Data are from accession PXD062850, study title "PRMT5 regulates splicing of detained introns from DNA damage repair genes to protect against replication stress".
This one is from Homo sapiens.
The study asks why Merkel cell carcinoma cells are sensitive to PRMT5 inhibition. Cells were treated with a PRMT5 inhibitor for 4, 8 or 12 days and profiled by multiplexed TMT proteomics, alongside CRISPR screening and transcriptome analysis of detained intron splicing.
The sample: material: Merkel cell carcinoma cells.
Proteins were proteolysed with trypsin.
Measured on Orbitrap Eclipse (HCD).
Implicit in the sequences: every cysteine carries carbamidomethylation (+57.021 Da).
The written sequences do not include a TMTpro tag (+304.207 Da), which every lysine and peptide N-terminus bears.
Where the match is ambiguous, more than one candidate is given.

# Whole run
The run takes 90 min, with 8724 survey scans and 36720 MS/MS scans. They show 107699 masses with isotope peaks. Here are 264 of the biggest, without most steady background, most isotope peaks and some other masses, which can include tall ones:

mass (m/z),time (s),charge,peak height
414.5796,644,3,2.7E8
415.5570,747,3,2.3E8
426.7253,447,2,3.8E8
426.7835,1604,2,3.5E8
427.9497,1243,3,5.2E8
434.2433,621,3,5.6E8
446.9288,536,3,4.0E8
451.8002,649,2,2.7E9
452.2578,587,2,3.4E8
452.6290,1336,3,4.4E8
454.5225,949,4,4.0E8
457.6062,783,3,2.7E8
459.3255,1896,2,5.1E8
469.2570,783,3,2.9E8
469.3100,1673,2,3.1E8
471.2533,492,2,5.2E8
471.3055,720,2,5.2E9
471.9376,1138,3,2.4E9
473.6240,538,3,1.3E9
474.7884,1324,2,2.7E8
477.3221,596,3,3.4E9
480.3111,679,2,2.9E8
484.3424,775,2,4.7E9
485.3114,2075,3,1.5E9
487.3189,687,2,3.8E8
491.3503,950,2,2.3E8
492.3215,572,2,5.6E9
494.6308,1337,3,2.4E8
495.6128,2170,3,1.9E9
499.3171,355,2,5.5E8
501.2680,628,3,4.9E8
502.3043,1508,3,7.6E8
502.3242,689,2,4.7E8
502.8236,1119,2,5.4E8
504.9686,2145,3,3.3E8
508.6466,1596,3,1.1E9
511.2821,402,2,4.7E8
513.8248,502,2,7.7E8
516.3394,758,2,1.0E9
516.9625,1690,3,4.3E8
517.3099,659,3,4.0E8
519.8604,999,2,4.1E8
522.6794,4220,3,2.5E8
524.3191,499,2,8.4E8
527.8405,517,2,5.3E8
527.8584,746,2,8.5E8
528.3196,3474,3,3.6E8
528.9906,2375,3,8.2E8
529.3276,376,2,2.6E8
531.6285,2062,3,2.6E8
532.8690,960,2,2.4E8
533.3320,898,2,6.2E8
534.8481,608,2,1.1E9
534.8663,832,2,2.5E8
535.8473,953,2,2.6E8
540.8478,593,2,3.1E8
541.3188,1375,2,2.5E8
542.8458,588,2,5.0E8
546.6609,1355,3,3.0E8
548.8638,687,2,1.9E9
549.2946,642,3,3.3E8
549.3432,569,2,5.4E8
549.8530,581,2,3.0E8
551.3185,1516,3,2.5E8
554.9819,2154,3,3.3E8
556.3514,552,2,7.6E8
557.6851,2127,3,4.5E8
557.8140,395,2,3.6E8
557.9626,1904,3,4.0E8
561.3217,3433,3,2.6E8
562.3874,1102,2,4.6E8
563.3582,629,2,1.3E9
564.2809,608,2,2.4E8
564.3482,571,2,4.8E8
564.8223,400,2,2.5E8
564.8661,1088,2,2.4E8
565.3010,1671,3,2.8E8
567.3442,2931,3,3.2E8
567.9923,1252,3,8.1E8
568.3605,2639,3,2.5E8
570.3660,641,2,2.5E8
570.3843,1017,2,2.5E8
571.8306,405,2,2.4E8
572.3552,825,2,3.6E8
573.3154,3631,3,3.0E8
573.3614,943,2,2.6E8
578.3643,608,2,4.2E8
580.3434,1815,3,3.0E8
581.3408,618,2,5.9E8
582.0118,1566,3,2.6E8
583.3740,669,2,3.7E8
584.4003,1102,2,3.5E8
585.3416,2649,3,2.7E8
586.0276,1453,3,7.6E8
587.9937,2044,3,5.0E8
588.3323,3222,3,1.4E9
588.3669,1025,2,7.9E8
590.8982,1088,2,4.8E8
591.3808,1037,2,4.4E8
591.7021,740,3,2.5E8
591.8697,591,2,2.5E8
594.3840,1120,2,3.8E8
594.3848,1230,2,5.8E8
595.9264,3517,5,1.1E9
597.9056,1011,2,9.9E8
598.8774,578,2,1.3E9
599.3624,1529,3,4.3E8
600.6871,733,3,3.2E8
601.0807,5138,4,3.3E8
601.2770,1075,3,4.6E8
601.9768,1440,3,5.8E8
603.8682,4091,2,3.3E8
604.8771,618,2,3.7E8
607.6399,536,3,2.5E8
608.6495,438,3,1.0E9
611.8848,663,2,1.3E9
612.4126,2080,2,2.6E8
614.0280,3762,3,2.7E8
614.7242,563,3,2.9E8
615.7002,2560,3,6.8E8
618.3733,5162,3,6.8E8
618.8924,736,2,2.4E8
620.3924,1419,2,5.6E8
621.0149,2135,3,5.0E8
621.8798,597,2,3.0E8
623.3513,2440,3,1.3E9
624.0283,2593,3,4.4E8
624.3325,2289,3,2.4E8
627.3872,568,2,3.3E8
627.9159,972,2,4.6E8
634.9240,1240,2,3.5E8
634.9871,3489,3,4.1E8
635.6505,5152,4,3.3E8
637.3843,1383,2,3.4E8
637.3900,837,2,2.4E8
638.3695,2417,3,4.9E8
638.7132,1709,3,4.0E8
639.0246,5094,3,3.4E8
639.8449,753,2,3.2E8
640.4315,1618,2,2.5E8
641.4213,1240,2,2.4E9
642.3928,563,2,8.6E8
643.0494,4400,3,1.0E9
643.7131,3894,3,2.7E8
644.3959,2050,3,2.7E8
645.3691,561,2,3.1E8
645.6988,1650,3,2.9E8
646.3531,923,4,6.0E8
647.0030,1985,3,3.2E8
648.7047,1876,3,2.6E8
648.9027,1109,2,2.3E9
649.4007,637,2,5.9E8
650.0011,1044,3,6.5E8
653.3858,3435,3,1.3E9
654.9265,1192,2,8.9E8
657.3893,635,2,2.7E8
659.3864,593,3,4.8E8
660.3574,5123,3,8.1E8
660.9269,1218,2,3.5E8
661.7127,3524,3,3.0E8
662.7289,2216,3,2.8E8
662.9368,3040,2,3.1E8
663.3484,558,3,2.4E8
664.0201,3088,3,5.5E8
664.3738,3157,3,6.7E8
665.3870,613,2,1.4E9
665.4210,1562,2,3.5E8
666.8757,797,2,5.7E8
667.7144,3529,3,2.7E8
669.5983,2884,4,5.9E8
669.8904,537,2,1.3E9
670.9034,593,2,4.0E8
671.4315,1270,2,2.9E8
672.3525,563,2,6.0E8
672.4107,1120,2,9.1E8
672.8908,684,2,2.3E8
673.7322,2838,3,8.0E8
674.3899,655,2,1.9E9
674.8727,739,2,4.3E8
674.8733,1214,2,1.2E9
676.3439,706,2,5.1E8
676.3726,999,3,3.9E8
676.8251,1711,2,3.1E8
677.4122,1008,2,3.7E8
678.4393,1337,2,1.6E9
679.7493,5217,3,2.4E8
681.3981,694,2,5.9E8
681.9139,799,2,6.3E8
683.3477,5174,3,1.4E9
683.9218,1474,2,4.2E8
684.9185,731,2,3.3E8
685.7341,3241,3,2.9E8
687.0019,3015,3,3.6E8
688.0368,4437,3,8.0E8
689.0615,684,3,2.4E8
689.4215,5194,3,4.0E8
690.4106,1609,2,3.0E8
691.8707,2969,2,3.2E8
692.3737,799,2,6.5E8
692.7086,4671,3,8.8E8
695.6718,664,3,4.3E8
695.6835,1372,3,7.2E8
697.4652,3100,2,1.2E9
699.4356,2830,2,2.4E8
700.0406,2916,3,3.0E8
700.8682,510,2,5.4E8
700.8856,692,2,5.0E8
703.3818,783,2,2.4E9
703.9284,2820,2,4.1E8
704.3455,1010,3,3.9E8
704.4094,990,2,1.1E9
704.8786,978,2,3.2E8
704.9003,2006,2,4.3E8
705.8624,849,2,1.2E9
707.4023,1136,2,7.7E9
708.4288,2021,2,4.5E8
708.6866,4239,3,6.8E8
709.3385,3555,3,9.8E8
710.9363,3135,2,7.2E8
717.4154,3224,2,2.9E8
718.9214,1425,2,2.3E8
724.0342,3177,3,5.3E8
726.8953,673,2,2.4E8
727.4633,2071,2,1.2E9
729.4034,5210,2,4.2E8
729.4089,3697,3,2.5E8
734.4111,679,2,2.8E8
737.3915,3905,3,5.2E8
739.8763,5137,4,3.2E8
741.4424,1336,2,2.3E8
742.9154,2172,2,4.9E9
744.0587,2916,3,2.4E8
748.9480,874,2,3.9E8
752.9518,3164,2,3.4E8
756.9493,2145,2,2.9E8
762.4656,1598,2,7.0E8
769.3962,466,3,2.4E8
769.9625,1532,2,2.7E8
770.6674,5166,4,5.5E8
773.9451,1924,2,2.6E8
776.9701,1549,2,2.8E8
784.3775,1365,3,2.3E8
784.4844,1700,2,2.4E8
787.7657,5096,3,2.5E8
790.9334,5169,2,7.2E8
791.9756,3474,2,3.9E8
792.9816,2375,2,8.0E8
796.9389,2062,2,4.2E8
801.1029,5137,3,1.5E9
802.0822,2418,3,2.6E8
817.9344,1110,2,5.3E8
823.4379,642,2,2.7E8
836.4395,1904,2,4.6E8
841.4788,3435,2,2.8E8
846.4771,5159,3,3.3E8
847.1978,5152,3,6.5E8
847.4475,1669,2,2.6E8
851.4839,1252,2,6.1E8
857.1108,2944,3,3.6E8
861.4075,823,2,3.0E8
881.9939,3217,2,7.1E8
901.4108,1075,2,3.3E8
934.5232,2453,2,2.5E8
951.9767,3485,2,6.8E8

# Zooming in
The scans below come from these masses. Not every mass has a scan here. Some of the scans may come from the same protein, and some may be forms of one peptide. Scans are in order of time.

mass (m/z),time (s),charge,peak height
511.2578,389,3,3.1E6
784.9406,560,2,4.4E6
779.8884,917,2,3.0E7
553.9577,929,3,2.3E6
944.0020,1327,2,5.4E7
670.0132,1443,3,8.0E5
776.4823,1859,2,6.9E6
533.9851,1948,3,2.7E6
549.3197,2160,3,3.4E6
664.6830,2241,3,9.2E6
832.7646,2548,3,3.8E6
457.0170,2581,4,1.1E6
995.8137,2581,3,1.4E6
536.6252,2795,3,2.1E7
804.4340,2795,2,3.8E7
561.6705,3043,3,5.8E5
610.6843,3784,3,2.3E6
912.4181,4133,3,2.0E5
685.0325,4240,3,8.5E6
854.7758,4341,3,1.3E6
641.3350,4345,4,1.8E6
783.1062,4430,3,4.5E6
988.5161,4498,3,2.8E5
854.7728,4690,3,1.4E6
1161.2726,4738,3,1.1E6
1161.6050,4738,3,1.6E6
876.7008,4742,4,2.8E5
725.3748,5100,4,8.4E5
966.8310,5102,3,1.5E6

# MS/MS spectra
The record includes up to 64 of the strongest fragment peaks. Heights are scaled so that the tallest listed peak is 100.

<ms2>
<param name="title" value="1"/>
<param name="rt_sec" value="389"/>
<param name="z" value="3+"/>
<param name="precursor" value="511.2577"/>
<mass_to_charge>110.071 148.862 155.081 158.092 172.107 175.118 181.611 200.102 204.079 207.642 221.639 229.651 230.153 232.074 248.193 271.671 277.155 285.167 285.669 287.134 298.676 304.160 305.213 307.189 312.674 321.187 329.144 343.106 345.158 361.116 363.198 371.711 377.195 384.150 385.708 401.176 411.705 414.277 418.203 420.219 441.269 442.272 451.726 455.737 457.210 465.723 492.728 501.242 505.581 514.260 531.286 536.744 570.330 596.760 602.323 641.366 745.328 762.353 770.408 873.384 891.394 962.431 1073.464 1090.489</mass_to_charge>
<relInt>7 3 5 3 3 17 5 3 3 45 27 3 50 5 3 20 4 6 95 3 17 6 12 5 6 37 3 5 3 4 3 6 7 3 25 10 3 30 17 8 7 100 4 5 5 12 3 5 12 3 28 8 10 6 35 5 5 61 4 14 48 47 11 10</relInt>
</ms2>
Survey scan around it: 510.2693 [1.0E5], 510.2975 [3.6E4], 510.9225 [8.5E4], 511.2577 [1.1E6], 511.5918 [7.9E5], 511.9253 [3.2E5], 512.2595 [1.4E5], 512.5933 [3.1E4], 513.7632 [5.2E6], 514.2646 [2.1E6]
Labelled peaks: 175.118 -> y1 +R | 304.160 -> y2 +E | 418.203 -> y3 +N | 531.286 -> y4 +L | 602.323 -> y5 +A | 762.353 -> y6 +C | 891.394 -> y7 +E | 962.431 -> y8 +A | 1090.489 -> y9 +Q | 442.272 -> b1 +H | 221.639 -> b1++ | 570.330 -> b2 +Q | 285.669 -> b2++ | 641.366 -> b3 +A | 321.187 -> b3++ | 770.408 -> b4 +E | 385.708 -> b4++ | 465.723 -> b5++ +C | 501.242 -> b6++ +A | 158.092 -> y1-NH3 | 287.134 -> y2-NH3 | 401.176 -> y3-NH3 | 514.260 -> y4-NH3 | 745.328 -> y6-NH3 | 873.384 -> y7-H2O | 1073.464 -> y9-NH3 | 536.744 -> y9-H2O++ | 277.155 -> b2-NH3++ | 312.674 -> b3-NH3++ | 377.195 -> b4-NH3++ | 457.210 -> b5-NH3++ | 492.728 -> b6-NH3++ | 414.277 -> a1 | 505.581 -> precursor-NH3+++ | 172.107 -> internal QA-CO | 200.102 -> internal QA | 204.079 -> internal CA-CO | 232.074 -> internal CA | 329.144 -> internal QAE | 343.106 -> internal AEC-H2O | 345.158 -> internal CAL | 361.116 -> internal AEC | 110.071 -> immonium H | 305.213 -> whole tag
Best match: HQAECALNER - 0.99
Protein: Cytoplasmic protein NCK2 (NCK2, O43639)

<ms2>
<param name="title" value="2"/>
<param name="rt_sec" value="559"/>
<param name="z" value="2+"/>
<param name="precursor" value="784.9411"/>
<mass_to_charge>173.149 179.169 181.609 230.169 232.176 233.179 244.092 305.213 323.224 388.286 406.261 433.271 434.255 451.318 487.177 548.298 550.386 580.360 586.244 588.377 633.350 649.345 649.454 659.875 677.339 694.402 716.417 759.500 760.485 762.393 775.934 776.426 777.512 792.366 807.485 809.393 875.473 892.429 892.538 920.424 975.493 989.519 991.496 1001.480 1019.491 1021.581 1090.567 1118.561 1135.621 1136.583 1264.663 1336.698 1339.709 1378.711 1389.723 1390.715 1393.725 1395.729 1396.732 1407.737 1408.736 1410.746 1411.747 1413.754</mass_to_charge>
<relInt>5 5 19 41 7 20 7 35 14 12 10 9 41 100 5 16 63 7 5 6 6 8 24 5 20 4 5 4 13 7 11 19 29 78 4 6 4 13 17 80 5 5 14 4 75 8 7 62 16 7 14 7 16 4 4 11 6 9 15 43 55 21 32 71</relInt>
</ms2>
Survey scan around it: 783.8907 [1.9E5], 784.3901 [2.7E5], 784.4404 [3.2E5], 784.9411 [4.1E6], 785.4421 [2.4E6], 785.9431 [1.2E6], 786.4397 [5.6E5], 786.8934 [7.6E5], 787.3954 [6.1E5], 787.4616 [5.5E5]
Labelled peaks: 451.318 -> y1 +K | 550.386 -> y2 +V | 649.454 -> y3 +V | 777.512 -> y4 +Q | 892.538 -> y5 +D | 1021.581 -> y6 +E | 1135.621 -> y7 +N | 434.255 -> b1 +E | 548.298 -> b2 +N | 677.339 -> b3 +E | 792.366 -> b4 +D | 920.424 -> b5 +Q | 1019.491 -> b6 +V | 1118.561 -> b7 +V | 759.500 -> y4-H2O | 760.485 -> y4-NH3 | 1001.480 -> b6-H2O | 406.261 -> a1 | 649.345 -> a3 | 892.429 -> a5 | 991.496 -> a6 | 1090.567 -> a7 | 775.934 -> precursor-H2O++ | 776.426 -> precursor-NH3++ | 244.092 -> internal NE | 487.177 -> internal NEDQ | 305.213 -> whole tag
Best match: ENEDQVVK - 0.99
Protein: 2-hydroxyacyl-CoA lyase 2 (ILVBL, A1L0T0)

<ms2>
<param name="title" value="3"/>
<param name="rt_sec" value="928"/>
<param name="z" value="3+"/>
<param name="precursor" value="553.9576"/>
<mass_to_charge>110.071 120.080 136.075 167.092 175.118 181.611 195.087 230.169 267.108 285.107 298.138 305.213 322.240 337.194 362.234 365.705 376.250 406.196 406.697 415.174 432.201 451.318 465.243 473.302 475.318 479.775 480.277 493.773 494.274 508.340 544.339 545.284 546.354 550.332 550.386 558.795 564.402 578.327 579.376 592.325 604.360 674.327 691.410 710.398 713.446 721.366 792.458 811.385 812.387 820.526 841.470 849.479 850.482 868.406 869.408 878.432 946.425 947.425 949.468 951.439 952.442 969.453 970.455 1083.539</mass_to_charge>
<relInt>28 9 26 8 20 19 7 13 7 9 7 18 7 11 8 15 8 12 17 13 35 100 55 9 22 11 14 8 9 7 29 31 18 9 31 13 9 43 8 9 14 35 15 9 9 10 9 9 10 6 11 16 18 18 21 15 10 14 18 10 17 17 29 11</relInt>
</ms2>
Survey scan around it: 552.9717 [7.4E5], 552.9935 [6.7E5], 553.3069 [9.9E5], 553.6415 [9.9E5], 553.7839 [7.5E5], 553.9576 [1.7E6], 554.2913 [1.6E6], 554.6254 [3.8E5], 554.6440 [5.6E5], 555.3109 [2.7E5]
Labelled peaks: 175.118 -> y1 +R | 432.201 -> y3 +PC | 545.284 -> y4 +L | 674.327 -> y5 +E | 811.385 -> y6 +H | 406.196 -> y6++ | 868.406 -> y7 +G | 969.453 -> y8 +T | 465.243 -> b1 +C | 578.327 -> b2 +I | 691.410 -> b3 +L | 792.458 -> b4 +T | 849.479 -> b5 +G | 493.773 -> b6++ +H | 415.174 -> y3-NH3 | 951.439 -> y8-H2O | 550.332 -> a2 | 110.071 -> immonium H | 305.213 -> whole tag | 494.274 -> b6++ M+1
Best match: CILTGHELPCR - 0.99
Protein: Surfeit locus protein 2 (SURF2, Q15527)

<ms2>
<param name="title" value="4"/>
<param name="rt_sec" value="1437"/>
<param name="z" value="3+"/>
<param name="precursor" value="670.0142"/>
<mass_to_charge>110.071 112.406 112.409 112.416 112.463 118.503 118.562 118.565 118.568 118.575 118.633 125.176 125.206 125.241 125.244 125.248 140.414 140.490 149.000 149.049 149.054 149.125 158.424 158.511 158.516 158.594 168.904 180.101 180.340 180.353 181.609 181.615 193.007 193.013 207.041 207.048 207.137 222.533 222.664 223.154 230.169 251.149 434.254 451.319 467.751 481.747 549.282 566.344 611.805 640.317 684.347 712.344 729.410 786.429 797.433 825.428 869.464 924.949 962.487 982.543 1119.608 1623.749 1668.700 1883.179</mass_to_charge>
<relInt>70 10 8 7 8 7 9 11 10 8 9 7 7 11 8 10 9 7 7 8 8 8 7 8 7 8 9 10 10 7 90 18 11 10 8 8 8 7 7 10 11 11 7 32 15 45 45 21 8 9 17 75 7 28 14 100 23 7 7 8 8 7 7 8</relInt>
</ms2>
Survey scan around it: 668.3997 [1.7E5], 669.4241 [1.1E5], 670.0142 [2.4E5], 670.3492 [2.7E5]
Labelled peaks: 451.319 -> y1 +K | 566.344 -> y2 +D | 729.410 -> y3 +Y | 786.429 -> y4 +G | 434.254 -> b1 +E | 549.282 -> b2 +D | 712.344 -> b3 +Y | 825.428 -> b4 +I | 962.487 -> b5 +H | 481.747 -> b5++ | 611.805 -> b7++ +LM[Oxidation] | 640.317 -> b8++ +G | 869.464 -> y5-CH4SO | 982.543 -> y6-CH4SO | 1119.608 -> y7-CH4SO | 684.347 -> a3 | 797.433 -> a4 | 223.154 -> internal IH-CO | 251.149 -> internal IH | 110.071 -> immonium H
Best match: EDYIHLM[Oxidation]GYDK - 0.99
Protein: Transmembrane protein 70, mitochondrial (TMEM70, Q9BUB7)

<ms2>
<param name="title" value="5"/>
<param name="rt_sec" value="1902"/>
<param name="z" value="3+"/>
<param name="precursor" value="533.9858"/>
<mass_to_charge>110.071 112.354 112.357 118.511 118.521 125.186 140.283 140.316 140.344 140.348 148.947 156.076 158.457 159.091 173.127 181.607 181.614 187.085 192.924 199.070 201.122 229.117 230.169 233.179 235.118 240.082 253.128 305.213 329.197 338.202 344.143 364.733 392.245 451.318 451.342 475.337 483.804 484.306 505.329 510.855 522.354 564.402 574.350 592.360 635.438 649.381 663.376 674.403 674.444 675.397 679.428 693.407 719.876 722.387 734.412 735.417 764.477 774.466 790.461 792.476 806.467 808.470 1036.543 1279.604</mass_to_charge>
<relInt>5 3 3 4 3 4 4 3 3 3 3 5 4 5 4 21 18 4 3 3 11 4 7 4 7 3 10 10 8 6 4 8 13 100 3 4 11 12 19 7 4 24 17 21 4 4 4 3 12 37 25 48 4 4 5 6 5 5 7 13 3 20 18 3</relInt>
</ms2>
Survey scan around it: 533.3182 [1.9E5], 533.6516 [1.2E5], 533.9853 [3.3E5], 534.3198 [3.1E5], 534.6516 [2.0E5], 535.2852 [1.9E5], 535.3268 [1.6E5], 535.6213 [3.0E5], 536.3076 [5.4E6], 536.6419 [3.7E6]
Labelled peaks: 451.318 -> y1 +K | 564.402 -> y2 +L | 679.428 -> y3 +D | 808.470 -> y4 +E | 392.245 -> b1 +S | 505.329 -> b2 +L | 592.360 -> b3 +S | 693.407 -> b4 +T | 792.476 -> b5 +V | 1036.543 -> b7 +ED | 790.461 -> y4-H2O | 574.350 -> b3-H2O | 675.397 -> b4-H2O | 774.466 -> b5-H2O | 764.477 -> a5 | 173.127 -> internal LS-CO | 201.122 -> internal LS | 229.117 -> internal VE | 344.143 -> internal VED | 305.213 -> whole tag
Best match: SLSTVEDLK - 0.99
Protein: A-kinase anchor protein 9 (AKAP9, Q99996)

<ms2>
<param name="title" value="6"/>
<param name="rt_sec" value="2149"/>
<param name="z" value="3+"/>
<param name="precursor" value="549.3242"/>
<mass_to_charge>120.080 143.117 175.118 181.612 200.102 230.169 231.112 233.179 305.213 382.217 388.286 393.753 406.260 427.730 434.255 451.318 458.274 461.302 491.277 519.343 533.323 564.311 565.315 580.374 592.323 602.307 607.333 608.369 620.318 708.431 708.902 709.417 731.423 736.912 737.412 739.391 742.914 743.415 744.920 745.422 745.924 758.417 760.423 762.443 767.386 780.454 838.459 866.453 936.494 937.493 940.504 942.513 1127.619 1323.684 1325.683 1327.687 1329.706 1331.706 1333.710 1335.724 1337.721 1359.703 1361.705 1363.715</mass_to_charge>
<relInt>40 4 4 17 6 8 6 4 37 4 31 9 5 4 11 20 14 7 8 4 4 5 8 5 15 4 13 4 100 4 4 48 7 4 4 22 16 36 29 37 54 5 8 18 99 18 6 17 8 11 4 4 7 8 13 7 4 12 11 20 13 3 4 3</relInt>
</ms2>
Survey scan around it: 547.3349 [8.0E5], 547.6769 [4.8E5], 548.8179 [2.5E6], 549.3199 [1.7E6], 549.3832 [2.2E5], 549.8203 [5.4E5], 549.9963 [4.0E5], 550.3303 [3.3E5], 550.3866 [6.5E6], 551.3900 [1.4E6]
Labelled peaks: -
Best match: unassigned

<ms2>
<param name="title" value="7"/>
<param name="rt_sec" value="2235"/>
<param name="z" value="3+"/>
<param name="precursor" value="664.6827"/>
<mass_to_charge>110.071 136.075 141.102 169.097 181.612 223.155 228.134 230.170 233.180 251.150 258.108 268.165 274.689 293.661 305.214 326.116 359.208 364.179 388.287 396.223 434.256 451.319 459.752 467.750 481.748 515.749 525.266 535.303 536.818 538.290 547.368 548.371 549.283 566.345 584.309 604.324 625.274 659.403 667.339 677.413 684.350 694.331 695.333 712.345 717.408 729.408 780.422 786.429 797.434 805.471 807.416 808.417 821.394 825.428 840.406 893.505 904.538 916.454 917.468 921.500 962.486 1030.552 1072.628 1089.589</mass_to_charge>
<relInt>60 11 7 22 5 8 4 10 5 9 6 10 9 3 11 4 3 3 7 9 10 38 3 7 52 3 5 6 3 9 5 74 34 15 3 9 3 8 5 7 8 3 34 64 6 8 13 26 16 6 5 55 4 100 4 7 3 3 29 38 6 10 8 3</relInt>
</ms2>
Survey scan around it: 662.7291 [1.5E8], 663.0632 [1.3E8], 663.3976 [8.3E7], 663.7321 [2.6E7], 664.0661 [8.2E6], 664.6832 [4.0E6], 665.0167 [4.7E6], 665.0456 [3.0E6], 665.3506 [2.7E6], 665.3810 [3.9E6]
Against scan 4, this peptide measures about 15.99 Da lighter. The peaks in common include scan 4's b3, b4, b5, b5++, y1, y2, y3 and y4.
Labelled peaks: 451.319 -> y1 +K | 566.345 -> y2 +D | 729.408 -> y3 +Y | 786.429 -> y4 +G | 917.468 -> y5 +M | 1030.552 -> y6 +L | 584.309 -> y7++ +H | 434.256 -> b1 +E | 549.283 -> b2 +D | 712.345 -> b3 +Y | 825.428 -> b4 +I | 962.486 -> b5 +H | 481.748 -> b5++ | 538.290 -> b6++ +L | 694.331 -> b3-H2O | 807.416 -> b4-H2O | 684.350 -> a3 | 797.434 -> a4 | 223.155 -> internal IH-CO | 251.150 -> internal IH | 110.071 -> immonium H | 136.075 -> immonium Y | 305.214 -> whole tag
Best match: EDYIHLMGYDK - 0.99
Protein: Transmembrane protein 70, mitochondrial (TMEM70, Q9BUB7)

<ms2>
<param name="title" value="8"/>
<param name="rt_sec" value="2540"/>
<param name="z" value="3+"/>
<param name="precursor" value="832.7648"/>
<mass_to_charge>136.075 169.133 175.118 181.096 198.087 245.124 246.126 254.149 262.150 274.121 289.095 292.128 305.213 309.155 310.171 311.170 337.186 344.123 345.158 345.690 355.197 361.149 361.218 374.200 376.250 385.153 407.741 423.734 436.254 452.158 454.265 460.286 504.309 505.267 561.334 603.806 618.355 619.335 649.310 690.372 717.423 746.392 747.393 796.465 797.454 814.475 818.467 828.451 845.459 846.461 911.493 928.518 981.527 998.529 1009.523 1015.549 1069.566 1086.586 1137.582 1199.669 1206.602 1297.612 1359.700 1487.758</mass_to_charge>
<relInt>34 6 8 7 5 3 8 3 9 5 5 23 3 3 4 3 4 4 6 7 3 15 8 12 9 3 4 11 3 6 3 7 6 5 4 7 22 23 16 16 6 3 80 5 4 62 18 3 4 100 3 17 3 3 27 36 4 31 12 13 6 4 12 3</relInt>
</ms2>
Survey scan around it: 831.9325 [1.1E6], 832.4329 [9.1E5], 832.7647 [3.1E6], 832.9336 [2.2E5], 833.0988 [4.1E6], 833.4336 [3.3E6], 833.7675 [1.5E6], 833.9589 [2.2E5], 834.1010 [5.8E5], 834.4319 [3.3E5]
Labelled peaks: 175.118 -> y1 +R | 262.150 -> y2 +S | 361.218 -> y3 +V | 460.286 -> y4 +V | 561.334 -> y5 +T | 618.355 -> y6 +G | 717.423 -> y7 +V | 814.475 -> y8 +P | 407.741 -> y8++ | 928.518 -> y9 +N | 1015.549 -> y10 +S | 1086.586 -> y11 +A | 1199.669 -> y12 +L | 1359.700 -> y13 +C | 1487.758 -> y14 +Q | 376.250 -> b1 +A | 504.309 -> b2 +Q | 619.335 -> b3 +D | 690.372 -> b4 +A | 747.393 -> b5 +G | 846.461 -> b6 +V | 1009.523 -> b7 +Y | 1137.582 -> b8 +Q | 1297.612 -> b9 +C | 245.124 -> y2-NH3 | 796.465 -> y8-H2O | 797.454 -> y8-NH3 | 911.493 -> y9-NH3 | 998.529 -> y10-NH3 | 1069.566 -> y11-NH3 | 828.451 -> b6-H2O | 818.467 -> a6 | 981.527 -> a7 | 246.126 -> internal CL-CO | 254.149 -> internal PVG | 274.121 -> internal CL | 289.095 -> internal QC | 292.128 -> internal YQ | 311.170 -> internal NPV | 345.158 -> internal CLA | 355.197 -> internal PVGT | 452.158 -> internal YQC | 454.265 -> internal PVGTV | 136.075 -> immonium Y | 305.213 -> whole tag
Best match: AQDAGVYQCLASNPVGTVVSR - 0.99
Protein: Contactin-2 (CNTN2, Q02246)

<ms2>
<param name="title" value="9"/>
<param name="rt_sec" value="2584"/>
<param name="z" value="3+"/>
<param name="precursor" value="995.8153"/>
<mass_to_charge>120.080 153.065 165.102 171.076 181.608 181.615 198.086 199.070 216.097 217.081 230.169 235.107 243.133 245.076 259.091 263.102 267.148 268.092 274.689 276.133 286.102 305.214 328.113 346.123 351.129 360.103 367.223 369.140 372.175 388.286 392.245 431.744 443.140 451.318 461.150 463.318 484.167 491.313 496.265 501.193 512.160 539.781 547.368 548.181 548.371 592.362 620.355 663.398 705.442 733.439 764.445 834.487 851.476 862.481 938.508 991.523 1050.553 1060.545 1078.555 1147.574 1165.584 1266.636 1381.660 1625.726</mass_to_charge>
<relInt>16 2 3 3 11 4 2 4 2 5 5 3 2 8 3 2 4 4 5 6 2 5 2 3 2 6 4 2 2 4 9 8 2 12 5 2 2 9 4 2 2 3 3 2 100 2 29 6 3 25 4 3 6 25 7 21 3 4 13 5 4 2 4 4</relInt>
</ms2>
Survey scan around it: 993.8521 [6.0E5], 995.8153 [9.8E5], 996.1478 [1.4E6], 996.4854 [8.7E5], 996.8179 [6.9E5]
Labelled peaks: 451.318 -> y1 +K | 548.371 -> y2 +P | 274.689 -> y2++ | 663.398 -> y3 +D | 764.445 -> y4 +T | 851.476 -> y5 +S | 938.508 -> y6 +S | 392.245 -> b1 +S | 491.313 -> b2 +V | 620.355 -> b3 +E | 733.439 -> b4 +L | 862.481 -> b5 +E | 991.523 -> b6 +E | 1078.555 -> b7 +S | 1165.584 -> b8 +S | 1266.636 -> b9 +T | 1381.660 -> b10 +D | 1625.726 -> b12 +ED | 1060.545 -> b7-H2O | 1147.574 -> b8-H2O | 463.318 -> a2 | 592.362 -> a3 | 705.442 -> a4 | 834.487 -> a5 | 198.086 -> internal QS-H2O | 199.070 -> internal ES-H2O | 216.097 -> internal QS | 217.081 -> internal ES | 235.107 -> internal DF-CO | 243.133 -> internal EL | 245.076 -> internal DE | 259.091 -> internal EE | 263.102 -> internal DF | 276.133 -> internal FQ | 328.113 -> internal EES-H2O | 346.123 -> internal EES | 360.103 -> internal DED | 372.175 -> internal ELE | 461.150 -> internal TDED | 120.080 -> immonium F | 305.214 -> whole tag
Best match: SVELEESSTDEDFFQSSTDPK - 0.99
Protein: Serine/threonine-protein kinase LMTK2 (LMTK2, Q8IWU2)

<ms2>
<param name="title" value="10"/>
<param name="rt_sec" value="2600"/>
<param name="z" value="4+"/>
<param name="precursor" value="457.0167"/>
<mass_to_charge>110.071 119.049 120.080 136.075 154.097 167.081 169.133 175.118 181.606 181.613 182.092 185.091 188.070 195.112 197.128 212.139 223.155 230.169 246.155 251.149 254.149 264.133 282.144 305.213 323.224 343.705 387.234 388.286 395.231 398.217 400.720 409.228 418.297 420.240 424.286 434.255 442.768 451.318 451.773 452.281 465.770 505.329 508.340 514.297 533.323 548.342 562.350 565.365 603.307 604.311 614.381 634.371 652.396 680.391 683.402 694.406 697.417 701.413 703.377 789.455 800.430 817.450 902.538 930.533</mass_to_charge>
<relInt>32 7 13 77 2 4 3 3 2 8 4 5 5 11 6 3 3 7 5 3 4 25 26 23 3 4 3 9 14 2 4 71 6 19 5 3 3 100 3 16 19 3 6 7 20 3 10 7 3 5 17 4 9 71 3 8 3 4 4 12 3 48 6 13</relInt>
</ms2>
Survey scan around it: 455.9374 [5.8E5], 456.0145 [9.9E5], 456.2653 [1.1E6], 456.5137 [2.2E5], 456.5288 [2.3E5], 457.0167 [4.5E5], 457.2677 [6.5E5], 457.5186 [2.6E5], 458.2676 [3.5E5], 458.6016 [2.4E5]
Labelled peaks: 451.318 -> y1 +K | 614.381 -> y2 +Y | 701.413 -> y3 +S | 420.240 -> b1 +D | 533.323 -> b2 +L | 680.391 -> b3 +F | 817.450 -> b4 +H | 409.228 -> b4++ | 930.533 -> b5 +I | 465.770 -> b5++ | 514.297 -> b6++ +P | 683.402 -> y3-H2O | 694.406 -> y9-H2O++ | 505.329 -> a2 | 652.396 -> a3 | 789.455 -> a4 | 902.538 -> a5 | 167.081 -> internal PS-H2O | 185.091 -> internal PS | 195.112 -> internal PP | 223.155 -> internal HI-CO | 251.149 -> internal HI | 264.133 -> internal PPS-H2O | 282.144 -> internal PPS | 398.217 -> internal LFH | 110.071 -> immonium H | 120.080 -> immonium F | 136.075 -> immonium Y | 305.213 -> whole tag
Best match: DLFHIPPSYK - 0.99
Protein: Apoptosis inhibitor 5 (API5, Q9BZZ5)

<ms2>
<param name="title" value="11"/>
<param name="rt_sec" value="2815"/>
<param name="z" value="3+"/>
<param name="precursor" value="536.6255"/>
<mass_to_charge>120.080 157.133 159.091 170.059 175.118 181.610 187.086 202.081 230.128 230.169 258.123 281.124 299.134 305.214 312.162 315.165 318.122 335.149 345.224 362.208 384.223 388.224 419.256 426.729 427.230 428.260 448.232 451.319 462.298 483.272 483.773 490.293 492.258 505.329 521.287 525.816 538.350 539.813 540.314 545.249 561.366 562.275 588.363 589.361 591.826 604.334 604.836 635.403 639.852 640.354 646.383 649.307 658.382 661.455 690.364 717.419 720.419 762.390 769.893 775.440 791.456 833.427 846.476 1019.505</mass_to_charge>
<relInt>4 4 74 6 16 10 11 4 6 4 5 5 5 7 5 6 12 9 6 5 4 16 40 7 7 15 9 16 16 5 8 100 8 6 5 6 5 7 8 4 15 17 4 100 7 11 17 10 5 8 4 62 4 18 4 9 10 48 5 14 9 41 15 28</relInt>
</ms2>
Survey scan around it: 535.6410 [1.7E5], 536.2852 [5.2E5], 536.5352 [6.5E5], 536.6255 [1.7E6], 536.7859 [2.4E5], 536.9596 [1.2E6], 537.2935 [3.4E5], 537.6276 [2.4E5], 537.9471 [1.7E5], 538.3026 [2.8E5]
Labelled peaks: 175.118 -> y1 +R | 335.149 -> y2 +C | 448.232 -> y3 +L | 562.275 -> y4 +N | 649.307 -> y5 +S | 762.390 -> y6 +L | 833.427 -> y7 +A | 1019.505 -> y8 +W | 419.256 -> b1 +N | 490.293 -> b2 +A | 589.361 -> b3 +V | 775.440 -> b4 +W | 846.476 -> b5 +A | 318.122 -> y2-NH3 | 545.249 -> y4-NH3 | 462.298 -> a2 | 561.366 -> a3 | 202.081 -> internal SN | 230.128 -> internal WA-CO | 258.123 -> internal WA | 315.165 -> internal LSN | 159.091 -> immonium W | 305.214 -> whole tag
Best match: NAVWALSNLCR - 0.99
Protein: Importin subunit alpha-5 (KPNA1, P52294) (or a close relative)

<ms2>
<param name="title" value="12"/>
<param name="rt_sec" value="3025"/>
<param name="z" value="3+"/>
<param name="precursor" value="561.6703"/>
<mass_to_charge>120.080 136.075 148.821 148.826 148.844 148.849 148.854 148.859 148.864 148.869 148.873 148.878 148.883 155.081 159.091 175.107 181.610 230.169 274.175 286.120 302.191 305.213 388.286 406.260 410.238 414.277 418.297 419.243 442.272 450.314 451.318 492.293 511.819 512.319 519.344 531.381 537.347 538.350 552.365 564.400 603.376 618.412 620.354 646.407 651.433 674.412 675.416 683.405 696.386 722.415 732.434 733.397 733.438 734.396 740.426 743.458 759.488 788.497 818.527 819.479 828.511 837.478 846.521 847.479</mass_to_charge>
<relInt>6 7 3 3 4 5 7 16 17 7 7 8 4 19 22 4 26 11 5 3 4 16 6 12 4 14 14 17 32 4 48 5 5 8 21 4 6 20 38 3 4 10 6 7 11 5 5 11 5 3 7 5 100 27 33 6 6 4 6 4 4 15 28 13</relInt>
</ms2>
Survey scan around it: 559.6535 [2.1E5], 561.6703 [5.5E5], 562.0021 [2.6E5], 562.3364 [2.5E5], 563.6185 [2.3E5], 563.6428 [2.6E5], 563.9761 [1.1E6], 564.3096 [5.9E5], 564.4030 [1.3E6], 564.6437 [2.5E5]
Labelled peaks: 451.318 -> y1 +K | 552.365 -> y2 +T | 683.405 -> y3 +M | 740.426 -> y4 +G | 837.478 -> y5 +P | 419.243 -> y5++ | 406.260 -> b1 +T | 519.344 -> b2 +L | 618.412 -> b3 +V | 733.438 -> b4 +D | 846.521 -> b5 +L | 722.415 -> y4-H2O | 410.238 -> y5-H2O++ | 828.511 -> b5-H2O | 818.527 -> a5 | 155.081 -> internal PG | 286.120 -> internal PGM | 305.213 -> whole tag
Best match: TLVDLPGMTK - 0.99
Protein: Dynamin-1-like protein (DNM1L, O00429) (or a close relative)

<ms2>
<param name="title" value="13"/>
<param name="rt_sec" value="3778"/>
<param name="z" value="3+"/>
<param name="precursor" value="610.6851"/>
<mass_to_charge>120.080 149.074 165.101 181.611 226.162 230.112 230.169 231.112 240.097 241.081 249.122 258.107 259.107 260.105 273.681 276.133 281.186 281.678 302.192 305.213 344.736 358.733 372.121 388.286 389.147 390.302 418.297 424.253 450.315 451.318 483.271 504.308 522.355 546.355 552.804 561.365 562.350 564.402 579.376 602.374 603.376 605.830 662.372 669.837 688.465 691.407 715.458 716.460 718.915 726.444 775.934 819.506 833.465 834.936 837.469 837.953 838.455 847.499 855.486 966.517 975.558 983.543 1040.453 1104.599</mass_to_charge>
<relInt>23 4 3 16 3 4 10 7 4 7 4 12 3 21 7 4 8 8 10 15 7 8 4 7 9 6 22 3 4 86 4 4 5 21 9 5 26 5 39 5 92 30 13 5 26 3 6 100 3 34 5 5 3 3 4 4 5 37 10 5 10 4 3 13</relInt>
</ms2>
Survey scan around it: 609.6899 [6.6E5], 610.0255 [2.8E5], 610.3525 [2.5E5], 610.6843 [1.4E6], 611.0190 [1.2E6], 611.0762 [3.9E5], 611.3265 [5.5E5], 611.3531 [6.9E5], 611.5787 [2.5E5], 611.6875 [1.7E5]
Labelled peaks: 451.318 -> y1 +K | 226.162 -> y1++ | 579.376 -> y2 +Q | 726.444 -> y3 +F | 855.486 -> y4 +E | 983.543 -> y5 +Q | 418.297 -> b1 +L | 546.355 -> b2 +Q | 603.376 -> b3 +G | 716.460 -> b4 +I | 847.499 -> b5 +M | 975.558 -> b6 +Q | 1104.599 -> b7 +E | 561.365 -> y2-H2O | 562.350 -> y2-NH3 | 281.678 -> y2-NH3++ | 837.469 -> y4-H2O | 838.455 -> y4-NH3 | 966.517 -> y5-NH3 | 483.271 -> y5-H2O++ | 605.830 -> y7-NH3++ | 390.302 -> a1 | 688.465 -> a4 | 819.506 -> a5 | 230.112 -> internal QE-CO | 240.097 -> internal QE-H2O | 258.107 -> internal QE | 260.105 -> internal MQ | 276.133 -> internal FQ | 389.147 -> internal MQE | 120.080 -> immonium F | 305.213 -> whole tag
Best match: LQGIMQEFQK - 0.99
Protein: A-kinase anchor protein 9 (AKAP9, Q99996)

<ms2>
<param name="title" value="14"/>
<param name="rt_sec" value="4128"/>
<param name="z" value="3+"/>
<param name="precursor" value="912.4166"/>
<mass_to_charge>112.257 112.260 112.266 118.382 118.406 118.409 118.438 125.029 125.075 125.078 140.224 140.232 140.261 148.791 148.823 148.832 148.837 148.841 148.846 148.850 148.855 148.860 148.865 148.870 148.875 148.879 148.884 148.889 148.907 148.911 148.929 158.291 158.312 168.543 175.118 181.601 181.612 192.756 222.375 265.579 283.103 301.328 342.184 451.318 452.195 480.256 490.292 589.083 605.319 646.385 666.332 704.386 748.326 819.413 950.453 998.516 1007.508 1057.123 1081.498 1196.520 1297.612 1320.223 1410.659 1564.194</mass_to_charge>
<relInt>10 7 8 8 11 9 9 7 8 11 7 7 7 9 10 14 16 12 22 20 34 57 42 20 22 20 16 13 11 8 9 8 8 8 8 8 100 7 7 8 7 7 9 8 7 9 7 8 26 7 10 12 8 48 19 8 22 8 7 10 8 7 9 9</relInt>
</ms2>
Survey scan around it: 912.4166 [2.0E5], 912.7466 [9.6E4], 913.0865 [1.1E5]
Labelled peaks: 175.118 -> y1 +R | 480.256 -> y4 +AAY | 666.332 -> y5 +W | 1007.508 -> y8 +PLM | 1410.659 -> y12 | 490.292 -> b2 +GQ | 605.319 -> b3 +D | 704.386 -> b4 +V | 819.413 -> b5 +D | 950.453 -> b6 +M | 1081.498 -> b7 +M | 1196.520 -> b8 +D | 342.184 -> internal PLM
Best match: GQDVDMMDQNGMTPLMWAAYR isolated at M+1 - 0.99
Protein: Palmitoyltransferase ZDHHC17 (ZDHHC17, Q8IUH5)

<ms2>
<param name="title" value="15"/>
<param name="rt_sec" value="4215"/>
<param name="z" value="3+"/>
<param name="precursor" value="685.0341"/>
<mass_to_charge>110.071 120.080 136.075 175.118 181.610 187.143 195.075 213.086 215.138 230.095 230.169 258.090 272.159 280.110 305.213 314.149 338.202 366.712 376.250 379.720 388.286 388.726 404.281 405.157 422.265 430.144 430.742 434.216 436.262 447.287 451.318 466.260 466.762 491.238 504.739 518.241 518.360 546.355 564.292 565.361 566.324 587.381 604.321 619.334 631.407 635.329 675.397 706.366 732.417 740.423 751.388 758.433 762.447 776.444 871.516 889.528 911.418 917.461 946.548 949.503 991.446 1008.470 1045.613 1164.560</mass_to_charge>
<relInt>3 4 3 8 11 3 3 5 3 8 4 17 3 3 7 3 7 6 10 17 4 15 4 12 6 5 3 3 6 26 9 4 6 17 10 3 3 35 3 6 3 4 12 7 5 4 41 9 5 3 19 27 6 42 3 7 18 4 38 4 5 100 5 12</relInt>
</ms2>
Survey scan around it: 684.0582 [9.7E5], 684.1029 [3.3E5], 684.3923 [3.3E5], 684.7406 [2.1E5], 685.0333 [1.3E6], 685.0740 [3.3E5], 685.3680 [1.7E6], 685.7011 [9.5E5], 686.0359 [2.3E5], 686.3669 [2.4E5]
Labelled peaks: 175.118 -> y1 +R | 434.216 -> y4 +GMA | 491.238 -> y5 +G | 604.321 -> y6 +L | 751.388 -> y7 +F | 911.418 -> y8 +C | 1008.470 -> y9 +P | 504.739 -> y9++ | 1164.560 -> y11 +GV | 376.250 -> b1 +A | 447.287 -> b2 +A | 546.355 -> b3 +V | 675.397 -> b4 +E | 776.444 -> b5 +T | 889.528 -> b6 +L | 946.548 -> b7 +G | 1045.613 -> b8 +V | 991.446 -> y9-NH3 | 758.433 -> b5-H2O | 871.516 -> b6-H2O | 518.360 -> a3 | 187.143 -> internal TL-CO | 215.138 -> internal TL | 230.095 -> internal PC-CO | 258.090 -> internal PC | 272.159 -> internal TLG | 405.157 -> internal PCF | 518.241 -> internal PCFL | 120.080 -> immonium F | 305.213 -> whole tag
Best match: AAVETLGVPCFLGGMAR - 0.99
Protein: 2-hydroxyacyl-CoA lyase 2 (ILVBL, A1L0T0)

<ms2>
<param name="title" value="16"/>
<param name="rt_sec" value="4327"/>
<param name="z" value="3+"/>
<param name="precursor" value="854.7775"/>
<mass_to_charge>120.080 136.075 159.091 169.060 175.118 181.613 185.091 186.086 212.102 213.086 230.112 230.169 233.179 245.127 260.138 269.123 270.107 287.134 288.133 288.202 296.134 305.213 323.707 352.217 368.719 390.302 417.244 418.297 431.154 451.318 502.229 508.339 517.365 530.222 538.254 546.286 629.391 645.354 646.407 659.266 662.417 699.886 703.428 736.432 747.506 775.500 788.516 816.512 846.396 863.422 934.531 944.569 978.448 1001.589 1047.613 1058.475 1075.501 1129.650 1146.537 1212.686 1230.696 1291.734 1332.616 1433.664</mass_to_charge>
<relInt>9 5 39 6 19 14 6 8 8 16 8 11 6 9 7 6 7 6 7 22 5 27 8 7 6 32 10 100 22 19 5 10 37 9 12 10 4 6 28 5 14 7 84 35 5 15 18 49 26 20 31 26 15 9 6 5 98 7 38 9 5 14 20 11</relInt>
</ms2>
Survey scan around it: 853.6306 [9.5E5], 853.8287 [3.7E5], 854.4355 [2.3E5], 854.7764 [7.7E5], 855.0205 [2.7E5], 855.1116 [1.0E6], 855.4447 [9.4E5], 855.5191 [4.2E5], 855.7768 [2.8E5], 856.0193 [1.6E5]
Labelled peaks: 175.118 -> y1 +R | 288.202 -> y2 +L | 417.244 -> y3 +E | 546.286 -> y4 +E | 645.354 -> y5 +V | 863.422 -> y6 +W[Dioxidation] | 978.448 -> y7 +D | 1075.501 -> y8 +P | 538.254 -> y8++ | 1146.537 -> y9 +A | 1332.616 -> y10 +W | 1433.664 -> y11 +T | 418.297 -> b1 +L | 517.365 -> b2 +V | 646.407 -> b3 +E | 703.428 -> b4 +G | 816.512 -> b5 +L | 944.569 -> b6 +Q | 1001.589 -> b7 +G | 1129.650 -> b8 +Q | 1230.696 -> b9 +T | 846.396 -> y6-NH3 | 1058.475 -> y8-NH3 | 1212.686 -> b9-H2O | 390.302 -> a1 | 788.516 -> a5 | 185.091 -> internal PD-CO | 186.086 -> internal QG | 212.102 -> internal QT-H2O | 213.086 -> internal PD | 230.112 -> internal QT | 260.138 -> internal TW-CO | 269.123 -> internal GQT-H2O | 287.134 -> internal GQT | 288.133 -> internal TW | 431.154 -> internal PDW[Dioxidation] | 530.222 -> internal PDW[Dioxidation]V | 659.266 -> internal PDW[Dioxidation]VE | 159.091 -> immonium W | 305.213 -> whole tag
Best match: LVEGLQGQTWAPDW[Dioxidation]VEELR - 0.90
Protein: 2-hydroxyacyl-CoA lyase 2 (ILVBL, A1L0T0)

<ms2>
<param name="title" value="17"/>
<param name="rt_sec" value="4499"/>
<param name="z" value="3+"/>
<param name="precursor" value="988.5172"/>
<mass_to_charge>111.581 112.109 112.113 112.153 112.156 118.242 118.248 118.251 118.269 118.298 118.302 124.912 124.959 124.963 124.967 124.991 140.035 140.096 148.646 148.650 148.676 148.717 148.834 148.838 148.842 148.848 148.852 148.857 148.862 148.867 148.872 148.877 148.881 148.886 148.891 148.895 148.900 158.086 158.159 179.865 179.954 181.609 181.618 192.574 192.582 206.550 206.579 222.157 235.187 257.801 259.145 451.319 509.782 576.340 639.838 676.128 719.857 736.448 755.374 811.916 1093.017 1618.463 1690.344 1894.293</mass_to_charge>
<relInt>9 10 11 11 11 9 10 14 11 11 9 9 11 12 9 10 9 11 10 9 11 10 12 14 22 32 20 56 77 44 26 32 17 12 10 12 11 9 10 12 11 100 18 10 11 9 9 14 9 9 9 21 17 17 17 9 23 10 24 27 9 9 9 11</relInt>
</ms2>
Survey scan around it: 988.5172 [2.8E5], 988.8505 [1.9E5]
Labelled peaks: 451.319 -> y1 +K | 736.448 -> y4 +GLD | 576.340 -> b2 +RN[Deamidated] | 509.782 -> b7++ | 639.838 -> b9++ +PY | 719.857 -> b10++ +C | 755.374 -> b11++ +A | 811.916 -> b12++ +L
Best match: RN[Deamidated]GTGINPYCALIEEAYGLDK - 0.85; or anything else - 0.15
Protein: Importin subunit alpha-5 (KPNA1, P52294)

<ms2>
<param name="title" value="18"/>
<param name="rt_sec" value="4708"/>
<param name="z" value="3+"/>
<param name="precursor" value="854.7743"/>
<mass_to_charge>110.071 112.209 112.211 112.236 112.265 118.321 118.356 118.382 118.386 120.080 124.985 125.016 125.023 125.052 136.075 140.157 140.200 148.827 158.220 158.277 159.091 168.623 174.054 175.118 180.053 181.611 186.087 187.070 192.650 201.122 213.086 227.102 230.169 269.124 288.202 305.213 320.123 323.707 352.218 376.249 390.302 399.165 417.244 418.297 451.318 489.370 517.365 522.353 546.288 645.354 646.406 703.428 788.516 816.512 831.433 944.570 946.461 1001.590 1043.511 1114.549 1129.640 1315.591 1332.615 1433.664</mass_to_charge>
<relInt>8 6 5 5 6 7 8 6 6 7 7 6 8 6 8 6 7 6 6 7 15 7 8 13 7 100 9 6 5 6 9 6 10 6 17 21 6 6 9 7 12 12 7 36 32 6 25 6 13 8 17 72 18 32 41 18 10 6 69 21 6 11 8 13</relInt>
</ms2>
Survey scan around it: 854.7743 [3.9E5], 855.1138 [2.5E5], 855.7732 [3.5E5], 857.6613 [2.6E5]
The same precursor as scan 16, but 6 min later. A modification may sit on another residue here, which would move the fragments between the two sites. Recurring here: that scan's b8, y1, y2, y3, y4, y5, y10 and y11.
Labelled peaks: 175.118 -> y1 +R | 288.202 -> y2 +L | 417.244 -> y3 +E | 546.288 -> y4 +E | 645.354 -> y5 +V | 831.433 -> y6 +W | 946.461 -> y7 +D | 1043.511 -> y8 +P | 1114.549 -> y9 +A | 1332.615 -> y10 +W[Dioxidation] | 1433.664 -> y11 +T | 418.297 -> b1 +L | 517.365 -> b2 +V | 646.406 -> b3 +E | 703.428 -> b4 +G | 816.512 -> b5 +L | 944.570 -> b6 +Q | 1001.590 -> b7 +G | 1129.640 -> b8 +Q | 1315.591 -> y10-NH3 | 390.302 -> a1 | 489.370 -> a2 | 788.516 -> a5 | 186.087 -> internal QG | 187.070 -> internal EG | 213.086 -> internal PD | 320.123 -> internal TW[Dioxidation] | 399.165 -> internal PDW | 159.091 -> immonium W | 305.213 -> whole tag
Best match: LVEGLQGQTW[Dioxidation]APDWVEELR - 0.90
Protein: 2-hydroxyacyl-CoA lyase 2 (ILVBL, A1L0T0)

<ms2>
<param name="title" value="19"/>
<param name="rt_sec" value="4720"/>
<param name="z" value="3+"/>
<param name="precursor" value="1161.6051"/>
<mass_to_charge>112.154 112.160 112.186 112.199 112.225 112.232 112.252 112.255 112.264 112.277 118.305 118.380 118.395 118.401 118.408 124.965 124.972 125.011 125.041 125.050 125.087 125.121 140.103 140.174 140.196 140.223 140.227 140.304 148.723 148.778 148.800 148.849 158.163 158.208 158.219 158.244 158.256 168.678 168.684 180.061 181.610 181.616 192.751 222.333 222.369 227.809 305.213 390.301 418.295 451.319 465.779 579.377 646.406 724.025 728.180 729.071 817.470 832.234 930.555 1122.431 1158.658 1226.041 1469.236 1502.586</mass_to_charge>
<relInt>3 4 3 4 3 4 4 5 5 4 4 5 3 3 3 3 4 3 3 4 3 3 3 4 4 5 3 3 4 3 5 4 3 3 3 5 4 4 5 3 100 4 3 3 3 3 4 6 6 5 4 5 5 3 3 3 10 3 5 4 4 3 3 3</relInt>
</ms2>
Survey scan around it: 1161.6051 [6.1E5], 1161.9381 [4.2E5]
Labelled peaks: 451.319 -> y1 +K | 579.377 -> y2 +Q | 418.295 -> b1 +L | 646.406 -> b3 +LD | 817.470 -> b5 +GN | 930.555 -> b6 +L | 1158.658 -> b8 +LD | 390.301 -> a1 | 305.213 -> whole tag
Best match: LLDGNLLDGQAEVFGSDDDHIQFVQK isolated at M+1 - 0.90
Protein: Influenza virus NS1A-binding protein (IVNS1ABP, Q9Y6Y0)

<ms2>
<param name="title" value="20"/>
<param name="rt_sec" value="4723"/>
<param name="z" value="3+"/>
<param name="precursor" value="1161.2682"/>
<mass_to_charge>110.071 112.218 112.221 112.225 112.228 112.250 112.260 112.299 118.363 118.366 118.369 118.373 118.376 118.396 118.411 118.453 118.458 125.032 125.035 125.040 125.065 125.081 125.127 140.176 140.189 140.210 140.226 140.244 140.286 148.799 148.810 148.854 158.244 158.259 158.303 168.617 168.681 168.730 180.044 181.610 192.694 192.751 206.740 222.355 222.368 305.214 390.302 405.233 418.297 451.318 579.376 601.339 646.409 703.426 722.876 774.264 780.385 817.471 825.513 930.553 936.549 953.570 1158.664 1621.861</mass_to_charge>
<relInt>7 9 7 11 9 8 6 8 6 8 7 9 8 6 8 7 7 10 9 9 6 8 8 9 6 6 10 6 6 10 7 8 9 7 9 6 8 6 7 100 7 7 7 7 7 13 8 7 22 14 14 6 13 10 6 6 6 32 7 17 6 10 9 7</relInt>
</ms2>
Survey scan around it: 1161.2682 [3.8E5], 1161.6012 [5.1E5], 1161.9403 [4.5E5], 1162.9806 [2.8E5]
Labelled peaks: 451.318 -> y1 +K | 579.376 -> y2 +Q | 825.513 -> y4 +FV | 953.570 -> y5 +Q | 418.297 -> b1 +L | 646.409 -> b3 +LD | 703.426 -> b4 +G | 817.471 -> b5 +N | 930.553 -> b6 +L | 1158.664 -> b8 +LD | 936.549 -> y5-NH3 | 390.302 -> a1 | 110.071 -> immonium H | 305.214 -> whole tag
Best match: LLDGNLLDGQAEVFGSDDDHIQFVQK - 0.90
Protein: Influenza virus NS1A-binding protein (IVNS1ABP, Q9Y6Y0)

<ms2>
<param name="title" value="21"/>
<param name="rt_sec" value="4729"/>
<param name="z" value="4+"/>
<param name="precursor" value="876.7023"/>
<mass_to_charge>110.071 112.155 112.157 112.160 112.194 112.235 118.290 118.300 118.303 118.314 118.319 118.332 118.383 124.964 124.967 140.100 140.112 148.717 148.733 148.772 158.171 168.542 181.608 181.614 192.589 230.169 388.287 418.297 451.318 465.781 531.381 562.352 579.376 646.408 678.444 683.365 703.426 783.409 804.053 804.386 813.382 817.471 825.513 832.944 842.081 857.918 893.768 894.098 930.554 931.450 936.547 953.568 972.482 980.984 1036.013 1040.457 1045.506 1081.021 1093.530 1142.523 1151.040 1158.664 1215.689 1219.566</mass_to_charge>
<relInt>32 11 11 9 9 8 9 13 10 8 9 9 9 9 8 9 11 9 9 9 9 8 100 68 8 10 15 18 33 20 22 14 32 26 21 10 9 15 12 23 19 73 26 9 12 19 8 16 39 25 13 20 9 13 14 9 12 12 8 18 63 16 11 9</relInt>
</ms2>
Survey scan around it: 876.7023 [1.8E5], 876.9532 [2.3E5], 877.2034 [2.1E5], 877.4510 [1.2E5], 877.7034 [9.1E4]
Compared with scan 20, the neutral mass is about 22.00 Da heavier. Shared peaks include scan 20's b4, b5, b6, b8, y1, y2, y4 and y5.
Labelled peaks: 451.318 -> y1 +K | 579.376 -> y2 +Q | 678.444 -> y3 +V | 825.513 -> y4 +F | 953.568 -> y5 +Q | 857.918 -> y12++ | 931.450 -> y13++ +F | 980.984 -> y14++ +V | 1045.506 -> y15++ +E | 1081.021 -> y16++ +A | 418.297 -> b1 +L | 531.381 -> b2 +L | 646.408 -> b3 +D | 703.426 -> b4 +G | 817.471 -> b5 +N | 930.554 -> b6 +L | 1158.664 -> b8 +LD | 1215.689 -> b9 +G | 1219.566 -> b20++ | 562.352 -> y2-NH3 | 936.547 -> y5-NH3 | 110.071 -> immonium H
Best match: LLDGNLLDGQAEVFGSDDDHIQFVQK and a sodium ion in place of a proton (+21.982 Da), position not fixed by the fragments - 0.90
Protein: Influenza virus NS1A-binding protein (IVNS1ABP, Q9Y6Y0)

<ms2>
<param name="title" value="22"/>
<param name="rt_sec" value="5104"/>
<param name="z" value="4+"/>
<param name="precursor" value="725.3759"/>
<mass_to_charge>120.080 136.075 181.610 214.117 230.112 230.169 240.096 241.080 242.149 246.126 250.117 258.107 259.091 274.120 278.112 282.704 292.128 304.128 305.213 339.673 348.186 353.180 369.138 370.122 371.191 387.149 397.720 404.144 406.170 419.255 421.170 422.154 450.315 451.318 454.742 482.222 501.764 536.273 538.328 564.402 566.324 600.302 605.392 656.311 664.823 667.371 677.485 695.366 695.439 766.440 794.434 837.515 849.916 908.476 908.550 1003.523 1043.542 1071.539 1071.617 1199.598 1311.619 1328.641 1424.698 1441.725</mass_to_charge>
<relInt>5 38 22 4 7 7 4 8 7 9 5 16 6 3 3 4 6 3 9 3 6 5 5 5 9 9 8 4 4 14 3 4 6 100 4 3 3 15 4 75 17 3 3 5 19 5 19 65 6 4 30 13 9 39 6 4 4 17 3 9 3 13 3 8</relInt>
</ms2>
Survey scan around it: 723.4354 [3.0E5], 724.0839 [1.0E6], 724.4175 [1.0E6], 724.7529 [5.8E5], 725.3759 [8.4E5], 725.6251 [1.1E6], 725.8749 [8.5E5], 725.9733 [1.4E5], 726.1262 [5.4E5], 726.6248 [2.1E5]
Labelled peaks: 451.318 -> y1 +K | 564.402 -> y2 +L | 282.704 -> y2++ | 677.485 -> y3 +L | 837.515 -> y4 +C | 908.550 -> y5 +A | 1071.617 -> y6 +Y | 419.255 -> b1 +N | 566.324 -> b2 +F | 695.366 -> b3 +E | 794.434 -> b4 +V | 908.476 -> b5 +N | 1071.539 -> b6 +Y | 1199.598 -> b7 +Q | 1328.641 -> b8 +E | 1441.725 -> b9 +L | 1311.619 -> b8-NH3 | 1424.698 -> b9-NH3 | 538.328 -> a2 | 667.371 -> a3 | 766.440 -> a4 | 1043.542 -> a6 | 214.117 -> internal VN | 230.112 -> internal QE-CO | 240.096 -> internal QE-H2O | 241.080 -> internal EE-H2O | 242.149 -> internal LQ | 246.126 -> internal CL-CO | 250.117 -> internal NY-CO | 258.107 -> internal QE | 259.091 -> internal EE | 274.120 -> internal CL | 278.112 -> internal NY | 292.128 -> internal YQ | 353.180 -> internal QEL-H2O | 369.138 -> internal QEE-H2O | 371.191 -> internal QEL | 387.149 -> internal QEE | 404.144 -> internal EEY-H2O | 406.170 -> internal NYQ | 421.170 -> internal YQE | 422.154 -> internal EEY | 120.080 -> immonium F | 136.075 -> immonium Y | 305.213 -> whole tag
Best match: NFEVNYQELQEEYACLLK - 0.99
Protein: A-kinase anchor protein 9 (AKAP9, Q99996)

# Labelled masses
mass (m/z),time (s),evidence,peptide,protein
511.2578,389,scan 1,HQAECALNER,NCK2
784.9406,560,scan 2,ENEDQVVK,ILVBL
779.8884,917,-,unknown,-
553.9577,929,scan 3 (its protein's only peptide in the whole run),CILTGHELPCR,SURF2 (rests on one peptide)
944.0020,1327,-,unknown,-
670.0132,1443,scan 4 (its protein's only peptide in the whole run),EDYIHLM[Oxidation]GYDK,TMEM70 (rests on one peptide)
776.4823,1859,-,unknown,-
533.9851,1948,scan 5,SLSTVEDLK,AKAP9
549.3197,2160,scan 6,unknown,-
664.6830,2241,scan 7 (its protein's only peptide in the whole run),EDYIHLMGYDK,TMEM70 (rests on one peptide)
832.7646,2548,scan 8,AQDAGVYQCLASNPVGTVVSR,CNTN2
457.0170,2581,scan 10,DLFHIPPSYK,API5
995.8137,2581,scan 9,SVELEESSTDEDFFQSSTDPK,LMTK2
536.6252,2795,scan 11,NAVWALSNLCR,KPNA1 (or a close relative)
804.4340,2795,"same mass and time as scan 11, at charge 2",NAVWALSNLCR,KPNA1 (or a close relative)
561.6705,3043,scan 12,TLVDLPGMTK,DNM1L (or a close relative)
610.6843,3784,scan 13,LQGIMQEFQK,AKAP9
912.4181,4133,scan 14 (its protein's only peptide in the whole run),GQDVDMMDQNGMTPLMWAAYR isolated at M+1,ZDHHC17 (rests on one peptide)
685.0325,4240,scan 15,AAVETLGVPCFLGGMAR,ILVBL
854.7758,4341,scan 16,LVEGLQGQTWAPDW[Dioxidation]VEELR,ILVBL
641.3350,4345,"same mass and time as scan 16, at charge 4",LVEGLQGQTWAPDW[Dioxidation]VEELR,ILVBL
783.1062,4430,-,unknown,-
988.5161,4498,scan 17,RN[Deamidated]GTGINPYCALIEEAYGLDK,KPNA1
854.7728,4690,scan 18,LVEGLQGQTW[Dioxidation]APDWVEELR,ILVBL
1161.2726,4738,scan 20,LLDGNLLDGQAEVFGSDDDHIQFVQK,IVNS1ABP
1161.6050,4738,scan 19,LLDGNLLDGQAEVFGSDDDHIQFVQK isolated at M+1,IVNS1ABP
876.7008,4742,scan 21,LLDGNLLDGQAEVFGSDDDHIQFVQK with a sodium ion in place of a proton (+21.982 Da); the site is not settled,IVNS1ABP
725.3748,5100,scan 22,NFEVNYQELQEEYACLLK,AKAP9
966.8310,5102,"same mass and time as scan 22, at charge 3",NFEVNYQELQEEYACLLK,AKAP9

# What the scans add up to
- Scans 2, 15, 16 and 18: 3 peptides of 2-hydroxyacyl-CoA lyase 2 (ILVBL, A1L0T0). These scans cover residues 306-322, 405-423 and 592-599 of its 632 residues.
- Scans 5, 13 and 22: 3 peptides of A-kinase anchor protein 9 (AKAP9, Q99996). These scans cover residues 564-572, 856-873 and 3436-3445 of its 3907 residues.
- Scans 11 and 17: 2 peptides of Importin subunit alpha-5 (KPNA1, P52294). These scans cover residues 231-241 and 460-480 of its 538 residues. 1 of the peptides could also come from a close relative.